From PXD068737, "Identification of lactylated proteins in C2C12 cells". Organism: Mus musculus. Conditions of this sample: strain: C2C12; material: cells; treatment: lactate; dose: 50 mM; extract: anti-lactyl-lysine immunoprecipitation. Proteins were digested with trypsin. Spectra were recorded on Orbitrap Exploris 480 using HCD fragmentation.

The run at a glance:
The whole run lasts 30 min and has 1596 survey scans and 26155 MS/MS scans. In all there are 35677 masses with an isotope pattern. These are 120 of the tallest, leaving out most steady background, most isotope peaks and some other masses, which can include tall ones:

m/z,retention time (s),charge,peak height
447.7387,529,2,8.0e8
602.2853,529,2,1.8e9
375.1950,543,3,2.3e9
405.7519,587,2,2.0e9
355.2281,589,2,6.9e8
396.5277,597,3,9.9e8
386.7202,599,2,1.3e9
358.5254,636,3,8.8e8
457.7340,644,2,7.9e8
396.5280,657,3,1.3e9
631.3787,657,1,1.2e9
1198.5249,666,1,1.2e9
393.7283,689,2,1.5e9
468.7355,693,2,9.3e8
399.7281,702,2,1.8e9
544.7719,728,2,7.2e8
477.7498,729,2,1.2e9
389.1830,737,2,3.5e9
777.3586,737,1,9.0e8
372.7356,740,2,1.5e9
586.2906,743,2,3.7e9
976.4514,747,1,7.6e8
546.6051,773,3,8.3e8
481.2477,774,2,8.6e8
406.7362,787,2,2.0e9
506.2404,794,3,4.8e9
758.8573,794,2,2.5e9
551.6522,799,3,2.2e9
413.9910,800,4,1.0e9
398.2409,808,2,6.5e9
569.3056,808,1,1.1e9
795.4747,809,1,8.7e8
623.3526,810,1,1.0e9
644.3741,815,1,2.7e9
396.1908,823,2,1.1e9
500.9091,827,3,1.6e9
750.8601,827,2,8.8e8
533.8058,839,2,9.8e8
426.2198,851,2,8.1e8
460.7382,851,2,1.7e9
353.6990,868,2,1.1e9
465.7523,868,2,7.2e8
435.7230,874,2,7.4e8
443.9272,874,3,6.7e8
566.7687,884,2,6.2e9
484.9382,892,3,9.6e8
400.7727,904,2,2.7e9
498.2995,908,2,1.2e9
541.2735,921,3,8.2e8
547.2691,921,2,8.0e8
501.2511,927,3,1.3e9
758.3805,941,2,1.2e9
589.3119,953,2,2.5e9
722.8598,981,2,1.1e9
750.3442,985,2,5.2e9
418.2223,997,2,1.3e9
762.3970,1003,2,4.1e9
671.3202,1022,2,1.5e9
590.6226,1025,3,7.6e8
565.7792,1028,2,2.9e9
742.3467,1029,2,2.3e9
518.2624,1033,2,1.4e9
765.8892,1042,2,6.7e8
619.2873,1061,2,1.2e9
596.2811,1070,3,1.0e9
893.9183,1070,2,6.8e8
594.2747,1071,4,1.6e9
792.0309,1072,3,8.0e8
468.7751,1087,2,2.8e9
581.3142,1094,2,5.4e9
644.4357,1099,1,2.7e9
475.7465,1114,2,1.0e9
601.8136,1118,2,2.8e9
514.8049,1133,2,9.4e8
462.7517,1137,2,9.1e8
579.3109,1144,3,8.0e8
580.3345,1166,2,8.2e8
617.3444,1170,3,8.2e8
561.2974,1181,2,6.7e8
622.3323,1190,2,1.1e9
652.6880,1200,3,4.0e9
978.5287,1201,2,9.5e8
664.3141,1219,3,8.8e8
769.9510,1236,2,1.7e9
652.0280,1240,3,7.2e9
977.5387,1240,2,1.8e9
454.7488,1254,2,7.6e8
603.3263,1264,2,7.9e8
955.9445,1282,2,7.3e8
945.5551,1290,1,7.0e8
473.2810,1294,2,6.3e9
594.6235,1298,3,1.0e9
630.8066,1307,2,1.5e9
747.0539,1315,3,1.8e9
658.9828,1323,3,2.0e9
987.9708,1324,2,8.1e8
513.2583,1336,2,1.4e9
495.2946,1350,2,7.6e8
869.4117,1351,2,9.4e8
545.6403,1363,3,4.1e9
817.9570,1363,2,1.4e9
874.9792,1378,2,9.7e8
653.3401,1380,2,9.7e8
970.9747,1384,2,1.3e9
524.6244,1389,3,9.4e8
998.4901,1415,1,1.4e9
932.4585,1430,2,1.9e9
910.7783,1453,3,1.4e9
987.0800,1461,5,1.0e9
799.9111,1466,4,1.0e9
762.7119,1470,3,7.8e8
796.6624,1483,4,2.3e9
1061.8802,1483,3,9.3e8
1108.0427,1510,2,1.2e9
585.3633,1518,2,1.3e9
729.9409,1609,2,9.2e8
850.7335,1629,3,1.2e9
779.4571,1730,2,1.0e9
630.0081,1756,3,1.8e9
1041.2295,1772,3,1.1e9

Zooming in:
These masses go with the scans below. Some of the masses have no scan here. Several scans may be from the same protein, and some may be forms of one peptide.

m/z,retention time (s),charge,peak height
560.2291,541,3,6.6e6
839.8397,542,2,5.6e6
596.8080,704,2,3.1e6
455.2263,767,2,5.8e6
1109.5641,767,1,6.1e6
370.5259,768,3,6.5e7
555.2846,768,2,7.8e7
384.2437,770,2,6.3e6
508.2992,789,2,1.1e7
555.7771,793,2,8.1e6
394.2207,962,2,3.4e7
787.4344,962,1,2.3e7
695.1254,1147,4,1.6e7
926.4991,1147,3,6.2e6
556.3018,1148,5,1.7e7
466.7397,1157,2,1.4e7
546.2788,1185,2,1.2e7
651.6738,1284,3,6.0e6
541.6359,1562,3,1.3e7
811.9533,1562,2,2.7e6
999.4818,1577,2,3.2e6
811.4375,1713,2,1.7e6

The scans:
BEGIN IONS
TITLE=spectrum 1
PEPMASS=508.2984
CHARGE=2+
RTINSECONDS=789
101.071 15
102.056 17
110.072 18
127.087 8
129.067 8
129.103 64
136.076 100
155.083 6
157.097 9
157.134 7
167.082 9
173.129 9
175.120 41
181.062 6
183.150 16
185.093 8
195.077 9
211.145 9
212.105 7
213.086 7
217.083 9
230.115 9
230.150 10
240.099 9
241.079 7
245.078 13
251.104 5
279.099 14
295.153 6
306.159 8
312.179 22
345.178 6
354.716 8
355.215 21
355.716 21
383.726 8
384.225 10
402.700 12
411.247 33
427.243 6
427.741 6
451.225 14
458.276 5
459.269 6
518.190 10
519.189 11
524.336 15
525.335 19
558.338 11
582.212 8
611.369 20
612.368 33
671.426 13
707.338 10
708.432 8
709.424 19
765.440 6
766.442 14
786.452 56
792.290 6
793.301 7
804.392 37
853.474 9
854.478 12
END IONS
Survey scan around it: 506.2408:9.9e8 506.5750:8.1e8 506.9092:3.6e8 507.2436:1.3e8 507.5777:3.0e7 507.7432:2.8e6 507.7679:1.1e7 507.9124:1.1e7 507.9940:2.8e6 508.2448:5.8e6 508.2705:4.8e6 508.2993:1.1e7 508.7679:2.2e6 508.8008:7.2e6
Peptide call: TKDIVNGLR (90%)
Ion assignments:
y7 786.452
y1 175.120
y6 671.426
y5 558.338
b2 230.150
y4 459.269
b3 345.178

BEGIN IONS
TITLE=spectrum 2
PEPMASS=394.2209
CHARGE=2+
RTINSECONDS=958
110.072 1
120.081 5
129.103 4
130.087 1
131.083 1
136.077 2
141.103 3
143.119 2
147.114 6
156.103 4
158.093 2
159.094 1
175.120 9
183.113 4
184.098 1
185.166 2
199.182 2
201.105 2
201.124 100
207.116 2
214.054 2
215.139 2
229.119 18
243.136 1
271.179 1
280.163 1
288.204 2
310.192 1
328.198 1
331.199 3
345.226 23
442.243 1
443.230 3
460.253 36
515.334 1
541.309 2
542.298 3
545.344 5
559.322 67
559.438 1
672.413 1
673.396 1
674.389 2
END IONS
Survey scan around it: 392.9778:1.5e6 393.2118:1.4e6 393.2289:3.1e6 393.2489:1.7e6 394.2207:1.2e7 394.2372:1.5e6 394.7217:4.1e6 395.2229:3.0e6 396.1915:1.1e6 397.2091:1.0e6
Peptide call: DIVN(+0.98)GLR (99%)
Ion assignments:
a2 201.124
y5 559.322
y4 460.253
y3 345.226
b2 229.119
y1 175.120
y5-17 542.298
y4-17 443.230
y1-17 158.093
y2 288.204
y6 672.413
y4-18 442.243
y3-17 328.198
y5^2+ 280.163
y2-17 271.179

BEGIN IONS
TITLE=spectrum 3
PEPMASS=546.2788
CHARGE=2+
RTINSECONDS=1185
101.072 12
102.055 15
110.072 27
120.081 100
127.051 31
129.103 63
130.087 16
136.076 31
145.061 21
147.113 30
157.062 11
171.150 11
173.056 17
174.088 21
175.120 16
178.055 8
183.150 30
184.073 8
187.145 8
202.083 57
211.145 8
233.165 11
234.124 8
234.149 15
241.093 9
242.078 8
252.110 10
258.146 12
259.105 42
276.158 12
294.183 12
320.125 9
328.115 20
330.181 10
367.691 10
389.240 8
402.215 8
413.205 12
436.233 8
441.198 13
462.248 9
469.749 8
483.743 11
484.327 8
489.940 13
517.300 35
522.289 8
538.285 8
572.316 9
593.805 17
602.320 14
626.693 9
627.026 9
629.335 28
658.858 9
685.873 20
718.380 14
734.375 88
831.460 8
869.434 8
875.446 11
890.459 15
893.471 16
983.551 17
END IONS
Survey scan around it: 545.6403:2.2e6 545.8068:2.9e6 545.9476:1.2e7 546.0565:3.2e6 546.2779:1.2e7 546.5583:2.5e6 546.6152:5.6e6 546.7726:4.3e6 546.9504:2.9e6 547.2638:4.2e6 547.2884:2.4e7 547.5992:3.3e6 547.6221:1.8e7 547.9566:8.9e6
Peptide call: NSGVPDDIFK (90%)
Ion assignments:
imm. F 120.081
y6 734.375
y1-18 129.103
b2 202.083
b3 259.105
y1 147.113
a2 174.088
PDD internal 328.115
y1-17 130.087
y8 890.459
PDDI internal 441.198
y2 294.183
y6^2+ 367.691
b3-18 241.093
b2-18 184.073
b3-17 242.078
y4 522.289

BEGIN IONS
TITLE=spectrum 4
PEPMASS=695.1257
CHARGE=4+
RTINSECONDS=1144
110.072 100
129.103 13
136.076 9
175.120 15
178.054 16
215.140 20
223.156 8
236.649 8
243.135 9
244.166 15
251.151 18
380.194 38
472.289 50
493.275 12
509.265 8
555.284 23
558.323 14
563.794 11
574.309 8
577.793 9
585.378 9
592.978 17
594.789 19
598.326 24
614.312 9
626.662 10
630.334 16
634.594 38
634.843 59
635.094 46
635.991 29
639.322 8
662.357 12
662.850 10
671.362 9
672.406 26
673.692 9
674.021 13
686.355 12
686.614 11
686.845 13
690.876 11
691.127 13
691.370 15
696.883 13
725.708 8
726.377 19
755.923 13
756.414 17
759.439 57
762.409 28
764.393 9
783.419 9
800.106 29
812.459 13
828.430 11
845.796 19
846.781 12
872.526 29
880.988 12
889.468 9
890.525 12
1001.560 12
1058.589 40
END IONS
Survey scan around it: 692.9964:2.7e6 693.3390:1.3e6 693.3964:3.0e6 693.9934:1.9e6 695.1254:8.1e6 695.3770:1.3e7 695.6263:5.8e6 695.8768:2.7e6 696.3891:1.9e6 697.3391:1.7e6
Peptide call: LEHLSVSHNHLTTLHGELSSLPSLR (99%)
Ion assignments:
imm. H 110.072
y23^4+ isotope 634.843
y7 759.439
y4 472.289
y23^4+ 2nd isotope 635.094
y10 1058.589
b3 380.194
y23^4+ 634.594
b17^3+ 635.991
y8 872.526
y22^3+ 800.106
y21^3+ 762.409
y6 672.406
y11^2+ 598.326
a2 215.140
y23^3+ 845.796
b13-18^2+ 726.377
HL internal 251.151
b16^3+ 592.978
y1 175.120
parent-17^4+ isotope 691.127
y14^2+ 755.923
b18^3+ isotope 674.021
y13-17^2+ 696.883
y15^2+ 812.459
y16^2+ 880.988
b4 493.275
y9 1001.560
parent-17^4+ 690.876
b2 243.135
b14-17^2+ 783.419
b18^3+ 673.692
y18^3+ 671.362
y5 585.378
b10^2+ 577.793
y4^2+ 236.649
HL-28 internal 223.156
b9^2+ 509.265

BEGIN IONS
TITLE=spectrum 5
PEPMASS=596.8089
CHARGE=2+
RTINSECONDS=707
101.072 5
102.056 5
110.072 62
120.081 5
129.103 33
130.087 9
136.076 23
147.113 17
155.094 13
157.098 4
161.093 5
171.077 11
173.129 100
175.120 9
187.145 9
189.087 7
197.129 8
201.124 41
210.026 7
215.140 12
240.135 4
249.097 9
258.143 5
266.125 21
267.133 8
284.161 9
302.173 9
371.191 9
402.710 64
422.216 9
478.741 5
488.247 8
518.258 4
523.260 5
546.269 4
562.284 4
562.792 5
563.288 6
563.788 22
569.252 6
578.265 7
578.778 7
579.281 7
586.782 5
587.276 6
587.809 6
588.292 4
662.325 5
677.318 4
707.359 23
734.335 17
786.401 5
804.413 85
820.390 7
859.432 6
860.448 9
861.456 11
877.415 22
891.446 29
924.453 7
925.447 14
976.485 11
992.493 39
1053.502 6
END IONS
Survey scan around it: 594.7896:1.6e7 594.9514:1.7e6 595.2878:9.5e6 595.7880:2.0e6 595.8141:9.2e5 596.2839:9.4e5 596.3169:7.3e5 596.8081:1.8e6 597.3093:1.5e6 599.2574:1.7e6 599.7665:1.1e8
Peptide call: SITSPPSTSSTK (99%)
Ion assignments:
a2 173.129
y8 804.413
y8^2+ 402.710
b2 201.124
y10 992.493
y1-18 129.103
y9 891.446
y7 707.359
y1 147.113
IT internal 215.140
TS-18 internal 171.077
b4-18 371.191
b3-18 284.161
IT-28 internal 187.145
y1-17 130.087
b3 302.173
IT-18 internal 197.129
TS internal 189.087
parent-18^2+ 587.809
TS-28 internal 161.093
y8-18 786.401
parent-17^2+ 588.292

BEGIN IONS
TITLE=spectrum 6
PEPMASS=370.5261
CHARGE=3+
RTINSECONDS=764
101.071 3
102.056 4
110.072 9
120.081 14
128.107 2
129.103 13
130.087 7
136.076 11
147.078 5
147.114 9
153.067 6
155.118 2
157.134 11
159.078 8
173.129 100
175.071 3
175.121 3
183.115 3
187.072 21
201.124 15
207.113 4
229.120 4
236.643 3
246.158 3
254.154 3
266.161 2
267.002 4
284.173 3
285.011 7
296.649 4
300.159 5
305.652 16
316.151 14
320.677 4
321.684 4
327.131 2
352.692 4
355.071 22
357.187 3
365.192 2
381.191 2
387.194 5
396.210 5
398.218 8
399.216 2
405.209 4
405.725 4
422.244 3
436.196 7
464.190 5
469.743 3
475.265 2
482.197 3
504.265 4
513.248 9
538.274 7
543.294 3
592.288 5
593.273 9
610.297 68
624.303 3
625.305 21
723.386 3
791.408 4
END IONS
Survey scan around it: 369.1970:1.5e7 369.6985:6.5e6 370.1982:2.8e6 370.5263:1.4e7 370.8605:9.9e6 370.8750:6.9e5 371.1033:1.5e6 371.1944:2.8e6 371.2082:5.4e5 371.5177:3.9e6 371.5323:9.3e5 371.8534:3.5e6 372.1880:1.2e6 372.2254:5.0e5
Peptide call: SLDAIPDNHK (99%)
Ion assignments:
a2 173.129
y5 610.297
DA internal 187.072
y5^2+ 305.652
b2 201.124
b3 316.151
y1-18 129.103
imm. H 110.072
y5-17 593.273
y1 147.114
y4 513.248
y3 398.218
DA-28 internal 159.078
y1-17 130.087
y5-18 592.288
LDA internal 300.159
b4 387.194
PDNH internal 464.190
LD internal 229.120
y5-18^2+ 296.649
y2 284.173
b2-18 183.115
y6 723.386
y3-17 381.191
PDN internal 327.131
y2-18 266.161

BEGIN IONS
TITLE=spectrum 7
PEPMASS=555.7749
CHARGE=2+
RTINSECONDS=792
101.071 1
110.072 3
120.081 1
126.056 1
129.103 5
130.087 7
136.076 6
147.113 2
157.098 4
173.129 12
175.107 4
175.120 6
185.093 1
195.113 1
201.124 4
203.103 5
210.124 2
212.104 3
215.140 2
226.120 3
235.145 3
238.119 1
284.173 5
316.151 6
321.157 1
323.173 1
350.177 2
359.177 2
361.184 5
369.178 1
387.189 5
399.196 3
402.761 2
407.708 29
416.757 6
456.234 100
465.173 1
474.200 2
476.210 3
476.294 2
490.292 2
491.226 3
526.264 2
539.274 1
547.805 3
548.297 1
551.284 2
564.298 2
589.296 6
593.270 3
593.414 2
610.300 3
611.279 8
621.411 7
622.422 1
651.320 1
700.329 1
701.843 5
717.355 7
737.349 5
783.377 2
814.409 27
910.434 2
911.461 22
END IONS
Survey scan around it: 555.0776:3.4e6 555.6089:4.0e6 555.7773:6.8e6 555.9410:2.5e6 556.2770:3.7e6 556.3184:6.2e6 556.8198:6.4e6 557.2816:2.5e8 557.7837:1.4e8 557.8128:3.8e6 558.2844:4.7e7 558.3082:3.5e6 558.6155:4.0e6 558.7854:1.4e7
Compared with scan 6, this peptide measures about 0.98 Da heavier. The peaks in common include that scan's b2, b3, b4, y1 and y2. Shifted by that mass: that scan's y3 to 399.196, y5 to 611.279.
Peptide call: SLDAIPDN(+0.98)HK (98%)
Ion assignments:
a2 173.129
y5 611.279
y1-17 130.087
b3 316.151
y1-18 129.103
b4 387.189
y2 284.173
b2 201.124
y3 399.196
y5-18 593.270
imm. H 110.072
y8 910.434
y1 147.113
b4-18 369.178

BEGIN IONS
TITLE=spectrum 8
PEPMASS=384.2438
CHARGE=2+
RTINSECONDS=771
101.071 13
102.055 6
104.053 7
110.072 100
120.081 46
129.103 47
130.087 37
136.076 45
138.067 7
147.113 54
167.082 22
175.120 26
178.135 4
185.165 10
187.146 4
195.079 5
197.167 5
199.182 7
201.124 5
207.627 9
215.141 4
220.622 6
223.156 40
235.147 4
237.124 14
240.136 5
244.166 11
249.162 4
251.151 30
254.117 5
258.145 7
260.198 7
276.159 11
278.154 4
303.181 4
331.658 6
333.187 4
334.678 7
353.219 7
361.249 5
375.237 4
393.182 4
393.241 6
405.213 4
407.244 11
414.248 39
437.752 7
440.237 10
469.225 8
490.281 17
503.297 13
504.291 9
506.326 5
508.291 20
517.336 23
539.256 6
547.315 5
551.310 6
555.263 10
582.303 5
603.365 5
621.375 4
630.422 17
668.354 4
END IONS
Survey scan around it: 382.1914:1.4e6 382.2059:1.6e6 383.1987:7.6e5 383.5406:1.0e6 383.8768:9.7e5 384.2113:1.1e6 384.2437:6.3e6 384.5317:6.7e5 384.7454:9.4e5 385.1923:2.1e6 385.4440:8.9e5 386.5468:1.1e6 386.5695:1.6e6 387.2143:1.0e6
Peptide call: HIGVTIK (95%)
Ion assignments:
imm. H 110.072
y1 147.113
y1-18 129.103
a2 223.156
y1-17 130.087
b2 251.151
y5 517.336
b5 508.291
b5-18 490.281
y6 630.422
b4 407.244
y2 260.198
GVT internal 258.145
VT internal 201.124
b6-18 603.365
GVT-18 internal 240.136
y3 361.249
parent-18^2+ 375.237
TI-28 internal 187.146
b6 621.375
TI internal 215.141

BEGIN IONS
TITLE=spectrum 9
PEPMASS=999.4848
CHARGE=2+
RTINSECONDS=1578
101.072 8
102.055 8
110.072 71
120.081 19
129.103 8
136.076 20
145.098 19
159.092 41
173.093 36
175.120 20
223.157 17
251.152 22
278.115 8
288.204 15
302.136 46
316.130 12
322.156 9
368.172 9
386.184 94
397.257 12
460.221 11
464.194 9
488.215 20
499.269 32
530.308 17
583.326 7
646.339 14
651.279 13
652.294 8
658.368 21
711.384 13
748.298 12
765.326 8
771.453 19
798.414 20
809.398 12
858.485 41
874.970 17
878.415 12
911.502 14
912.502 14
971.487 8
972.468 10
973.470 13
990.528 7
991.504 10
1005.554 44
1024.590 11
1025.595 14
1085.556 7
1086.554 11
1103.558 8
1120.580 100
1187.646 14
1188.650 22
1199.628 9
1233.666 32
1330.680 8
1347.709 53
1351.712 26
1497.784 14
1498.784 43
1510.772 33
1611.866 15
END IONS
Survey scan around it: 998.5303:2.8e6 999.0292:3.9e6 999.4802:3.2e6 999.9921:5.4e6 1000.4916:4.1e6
Peptide call: TAEWYNIDFSLQNQLR (90%)
Ion assignments:
y9 1120.580
y11 1347.709
b3 302.136
y8 1005.554
y7 858.485
imm. W 159.092
b2 173.093
y12 1510.772
y10 1233.666
y5 658.368
b4 488.215
y1 175.120
imm. Y 136.076
y6 771.453
a2 145.098
imm. F 120.081
y4 530.308
y2 288.204
b5 651.279
b7 878.415
b6-17 748.298
EW internal 316.130
a4 460.221
WYN internal 464.194
imm. Q 101.072
b6 765.326
y9-17 1103.558
YN internal 278.115
y11-17 1330.680
imm. E 102.055

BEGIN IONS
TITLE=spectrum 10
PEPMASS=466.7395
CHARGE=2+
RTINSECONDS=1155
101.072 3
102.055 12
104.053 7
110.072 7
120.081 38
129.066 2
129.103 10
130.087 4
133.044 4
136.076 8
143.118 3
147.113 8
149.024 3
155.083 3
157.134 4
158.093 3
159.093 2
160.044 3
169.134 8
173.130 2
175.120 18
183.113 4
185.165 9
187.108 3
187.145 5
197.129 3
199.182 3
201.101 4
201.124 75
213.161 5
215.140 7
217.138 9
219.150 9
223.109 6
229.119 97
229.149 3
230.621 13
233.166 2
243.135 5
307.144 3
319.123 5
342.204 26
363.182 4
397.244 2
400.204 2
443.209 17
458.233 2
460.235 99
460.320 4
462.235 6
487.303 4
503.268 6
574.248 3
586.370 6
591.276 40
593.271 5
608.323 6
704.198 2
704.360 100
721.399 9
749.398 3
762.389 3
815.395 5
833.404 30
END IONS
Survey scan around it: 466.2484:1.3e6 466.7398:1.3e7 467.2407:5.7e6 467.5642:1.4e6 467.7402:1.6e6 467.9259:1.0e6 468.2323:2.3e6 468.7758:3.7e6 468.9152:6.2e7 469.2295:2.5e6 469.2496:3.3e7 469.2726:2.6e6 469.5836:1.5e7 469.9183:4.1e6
Peptide call: VELMPGMR (99%)
Ion assignments:
y6 704.360
y4 460.235
b2 229.119
a2 201.124
y5 591.276
y7 833.404
b3 342.204
y1 175.120
y4-17 443.209
y4^2+ 230.621
imm. E 102.055
imm. M 104.053
EL-28 internal 215.140
EL internal 243.135
y7-18 815.395
y3 363.182
PG internal 155.083
y5-17 574.248
y1-17 158.093

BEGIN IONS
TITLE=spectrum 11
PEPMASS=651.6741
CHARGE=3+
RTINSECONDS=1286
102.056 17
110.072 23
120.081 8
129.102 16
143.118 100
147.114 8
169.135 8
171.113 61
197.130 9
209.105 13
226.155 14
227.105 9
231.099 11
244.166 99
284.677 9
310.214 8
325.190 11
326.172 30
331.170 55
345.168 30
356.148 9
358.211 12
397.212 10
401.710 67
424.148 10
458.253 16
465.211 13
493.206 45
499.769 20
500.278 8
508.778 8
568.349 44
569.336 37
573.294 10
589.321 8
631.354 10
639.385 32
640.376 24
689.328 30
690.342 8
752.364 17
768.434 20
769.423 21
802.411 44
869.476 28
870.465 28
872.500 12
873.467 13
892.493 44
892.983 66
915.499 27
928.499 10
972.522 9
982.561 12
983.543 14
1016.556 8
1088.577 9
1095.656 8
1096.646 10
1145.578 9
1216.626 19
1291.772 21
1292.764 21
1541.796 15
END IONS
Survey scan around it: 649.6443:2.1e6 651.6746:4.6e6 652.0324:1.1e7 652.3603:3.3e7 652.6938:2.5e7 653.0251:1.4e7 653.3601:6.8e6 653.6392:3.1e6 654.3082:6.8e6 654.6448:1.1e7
Peptide call: HATALEELSEQLEQAKR (90%)
Ion assignments:
imm. H 110.072
imm. E 102.056
b7 752.364
y8-18 983.543
b2 209.105
y7 872.500
y5 631.354
y9 1088.577
Probably mixed in: VAPEEHPVLLTEAPLNPK (3+), giving y1 147.114, b2 171.113, y2 244.166, y3 358.211, b4 397.212, y5 568.349, y6 639.385, y7 768.434, y8 869.476, b9 972.522, y9 982.561, y12 1291.772

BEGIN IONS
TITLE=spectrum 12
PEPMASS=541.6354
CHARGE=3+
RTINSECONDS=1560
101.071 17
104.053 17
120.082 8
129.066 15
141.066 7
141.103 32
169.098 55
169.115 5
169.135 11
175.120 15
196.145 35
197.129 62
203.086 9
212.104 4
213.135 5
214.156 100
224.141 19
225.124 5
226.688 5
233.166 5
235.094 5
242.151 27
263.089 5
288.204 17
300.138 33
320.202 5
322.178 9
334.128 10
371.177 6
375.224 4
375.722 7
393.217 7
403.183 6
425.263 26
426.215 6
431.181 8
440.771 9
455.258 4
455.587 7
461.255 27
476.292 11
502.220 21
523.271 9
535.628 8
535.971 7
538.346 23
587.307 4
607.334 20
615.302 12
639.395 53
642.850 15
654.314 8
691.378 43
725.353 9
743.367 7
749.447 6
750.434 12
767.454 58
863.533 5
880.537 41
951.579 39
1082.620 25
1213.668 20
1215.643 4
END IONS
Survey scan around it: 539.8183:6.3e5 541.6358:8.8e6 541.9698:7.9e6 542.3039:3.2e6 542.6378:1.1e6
Peptide call: QLPAMMALQTLHLR (99%)
Ion assignments:
a2 214.156
y6 767.454
PA internal 169.098
y5 639.395
y12^2+ 691.378
y7 880.537
y8 951.579
PAM internal 300.138
PA-28 internal 141.103
y12^3+ 461.255
b2 242.151
y3 425.263
y9 1082.620
y4 538.346
PAMMA internal 502.220
y10^2+ 607.334
y10 1213.668
b2-18 224.141
a1 101.071
imm. M 104.053
y2 288.204
y1 175.120
y11^2+ 642.850
PAMMAL internal 615.302
y6-17 750.434
y8^2+ 476.292
AMM internal 334.128
b3-17 322.178
y7^2+ 440.771
b5-18 523.271
AM internal 203.086
b7-18 725.353
PAMM internal 431.181
b6-18 654.314
parent-18^3+ 535.628
b7 743.367
b4-17 393.217
y6-17^2+ 375.722
y6-18 749.447
y3^2+ 213.135
MM internal 263.089
MM-28 internal 235.094
b2-17 225.124
y5^2+ 320.202
y6-18^2+ 375.224

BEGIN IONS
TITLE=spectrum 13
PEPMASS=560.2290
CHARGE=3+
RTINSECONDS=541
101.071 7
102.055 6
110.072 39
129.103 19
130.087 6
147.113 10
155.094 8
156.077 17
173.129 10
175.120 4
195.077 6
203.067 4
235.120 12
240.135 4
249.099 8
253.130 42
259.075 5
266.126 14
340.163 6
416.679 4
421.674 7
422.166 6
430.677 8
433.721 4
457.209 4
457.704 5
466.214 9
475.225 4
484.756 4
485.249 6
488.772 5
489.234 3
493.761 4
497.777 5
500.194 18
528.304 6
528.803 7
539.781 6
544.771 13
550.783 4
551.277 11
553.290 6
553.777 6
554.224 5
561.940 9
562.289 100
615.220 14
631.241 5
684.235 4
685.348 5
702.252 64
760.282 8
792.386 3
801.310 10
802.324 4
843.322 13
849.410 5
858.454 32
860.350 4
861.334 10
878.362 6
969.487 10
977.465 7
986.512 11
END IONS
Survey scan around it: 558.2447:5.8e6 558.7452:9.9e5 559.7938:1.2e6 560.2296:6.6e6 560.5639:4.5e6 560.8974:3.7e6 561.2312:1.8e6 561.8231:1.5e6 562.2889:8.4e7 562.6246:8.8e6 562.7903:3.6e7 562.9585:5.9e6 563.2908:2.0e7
Peptide call: QM(+15.99)EKDETVSDC(+57.02)SPH (99%)
Ion assignments:
y6 702.252
y2 253.130
imm. H 110.072
y4 500.194
y1 156.077
y5 615.220
y2-18 235.120
b7-17 861.334
b7-18^2+ 430.677
b6-17 760.282
a1 101.071
y3 340.163
imm. E 102.055
b7 878.362
parent-18^3+ 554.224
b2-17 259.075
b5-17 631.241
b7-18 860.350

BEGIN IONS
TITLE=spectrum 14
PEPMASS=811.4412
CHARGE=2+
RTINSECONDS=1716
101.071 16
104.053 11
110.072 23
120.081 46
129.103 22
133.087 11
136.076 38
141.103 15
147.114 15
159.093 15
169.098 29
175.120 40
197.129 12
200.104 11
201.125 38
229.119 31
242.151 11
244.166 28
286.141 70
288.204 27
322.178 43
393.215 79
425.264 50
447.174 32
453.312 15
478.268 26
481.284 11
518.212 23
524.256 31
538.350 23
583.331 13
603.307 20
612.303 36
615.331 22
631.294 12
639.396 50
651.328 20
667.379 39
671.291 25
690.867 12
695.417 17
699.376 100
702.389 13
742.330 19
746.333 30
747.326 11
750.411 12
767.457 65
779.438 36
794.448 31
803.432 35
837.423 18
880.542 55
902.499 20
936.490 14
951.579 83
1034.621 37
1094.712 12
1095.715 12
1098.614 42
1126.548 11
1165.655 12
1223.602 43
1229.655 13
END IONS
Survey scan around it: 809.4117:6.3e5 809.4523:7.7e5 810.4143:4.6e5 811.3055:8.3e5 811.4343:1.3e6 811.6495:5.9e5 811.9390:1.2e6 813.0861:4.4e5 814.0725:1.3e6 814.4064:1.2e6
Against scan 12, this peptide measures about 1.02 Da lighter. The peaks in common include that scan's y1, y2, y3, y4, y5, y6, y7 and y8.
Peptide call: (-17.03)-QLPAMM(+15.99)ALQTLHLR (90%)
Ion assignments:
y12^2+ 699.376
y8 951.579
b4 393.215
y6 767.457
y7 880.542
y3 425.264
y5 639.396
b3 322.178
y9 1098.614
y1 175.120
y12-64^2+ 667.379
y9-64 1034.621
parent-64^2+ 779.438
PAMM(+15.99) internal 447.174
b5 524.256
PA internal 169.098
y2 288.204
b6 671.291
imm. H 110.072
y4 538.350
PAMM(+15.99)A internal 518.212
y10^2+ 615.331
b7 742.330
imm. Q 101.071
PA-28 internal 141.103
y10-64^2+ 583.331
y10 1229.655
y10-64 1165.655
PAMM(+15.99)AL internal 631.294
y12-17^2+ 690.867
a2 197.129
LQ internal 242.151
imm. M 104.053

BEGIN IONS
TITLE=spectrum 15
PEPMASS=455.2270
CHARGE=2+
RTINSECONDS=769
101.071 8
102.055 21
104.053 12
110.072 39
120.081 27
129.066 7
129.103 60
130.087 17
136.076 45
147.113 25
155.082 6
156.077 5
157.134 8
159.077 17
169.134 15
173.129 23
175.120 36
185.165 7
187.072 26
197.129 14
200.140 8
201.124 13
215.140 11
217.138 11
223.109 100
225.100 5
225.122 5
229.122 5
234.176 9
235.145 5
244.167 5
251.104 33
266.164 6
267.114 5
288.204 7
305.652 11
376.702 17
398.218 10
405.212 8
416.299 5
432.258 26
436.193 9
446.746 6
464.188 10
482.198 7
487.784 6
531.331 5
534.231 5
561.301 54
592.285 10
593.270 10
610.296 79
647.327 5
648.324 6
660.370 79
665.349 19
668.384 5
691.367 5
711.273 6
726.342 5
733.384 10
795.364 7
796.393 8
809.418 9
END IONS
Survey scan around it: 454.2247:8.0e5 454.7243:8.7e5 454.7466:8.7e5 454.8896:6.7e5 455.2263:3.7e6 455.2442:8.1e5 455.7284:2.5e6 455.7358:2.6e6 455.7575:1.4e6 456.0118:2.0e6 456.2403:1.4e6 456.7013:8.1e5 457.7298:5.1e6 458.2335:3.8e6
Compared with scan 6, the neutral mass is about 200.12 Da lighter. The two peak together, so the shorter may have broken off the longer in the ion source. Recurring here: scan 6's y1, y3, y5 and y5^2+. Moved by the same mass: scan 6's b4 to 187.072 (b2 here).
Peptide call: DAIPDNHK (95%)
Ion assignments:
y5 610.296
y1-18 129.103
imm. H 110.072
b2 187.072
y1 147.113
a2 159.077
y1-17 130.087
y5^2+ 305.652
y5-18 592.285
y3 398.218
PDNH internal 464.188
y5-17 593.270
y2-18 266.164

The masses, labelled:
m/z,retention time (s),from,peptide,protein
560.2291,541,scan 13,QM(+15.99)EKDETVSDC(+57.02)SPH,Capzb
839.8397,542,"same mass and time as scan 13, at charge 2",QM(+15.99)EKDETVSDC(+57.02)SPH,Capzb
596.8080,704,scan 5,SITSPPSTSSTK,Nfix
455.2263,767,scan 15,DAIPDNHK,Capzb
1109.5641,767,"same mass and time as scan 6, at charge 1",SLDAIPDNHK,Capzb
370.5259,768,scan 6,SLDAIPDNHK,Capzb
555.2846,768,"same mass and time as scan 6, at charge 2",SLDAIPDNHK,Capzb
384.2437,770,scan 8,HIGVTIK,Nfix
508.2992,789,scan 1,TKDIVNGLR,Capzb
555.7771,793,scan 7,SLDAIPDN(+0.98)HK,Capzb
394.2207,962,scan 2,DIVN(+0.98)GLR,Capzb
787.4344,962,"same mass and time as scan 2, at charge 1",DIVN(+0.98)GLR,Capzb
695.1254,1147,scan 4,LEHLSVSHNHLTTLHGELSSLPSLR,Flii
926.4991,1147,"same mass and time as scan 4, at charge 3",LEHLSVSHNHLTTLHGELSSLPSLR,Flii
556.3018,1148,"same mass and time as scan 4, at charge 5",LEHLSVSHNHLTTLHGELSSLPSLR,Flii
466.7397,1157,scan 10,VELMPGMR,Flii
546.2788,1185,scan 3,NSGVPDDIFK,Flii
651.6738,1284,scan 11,HATALEELSEQLEQAKR,Myh10
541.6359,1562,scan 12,QLPAMMALQTLHLR,Flii
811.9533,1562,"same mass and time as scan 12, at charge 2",QLPAMMALQTLHLR,Flii
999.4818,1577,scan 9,TAEWYNIDFSLQNQLR,Flii
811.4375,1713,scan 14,(-17.03)-QLPAMM(+15.99)ALQTLHLR,Flii

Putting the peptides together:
- Scans 1, 2, 6, 7, 13 and 15: 5 peptides of F-actin-capping protein subunit beta (Capzb, P47757). These scans cover residues 196-209 and 236-254 of its 277 residues.
- Scans 3, 4, 9, 10, 12 and 14: 5 peptides of Protein flightless-1 homolog (Flii, Q9JJ28). These scans cover residues 58-82, 93-102, 193-206, 386-401 and 757-764 of its 1271 residues.
- Scans 5 and 8: 2 peptides of Nuclear factor 1 X-type (Nfix, P70257). These scans cover residues 167-173 and 265-276 of its 488 residues.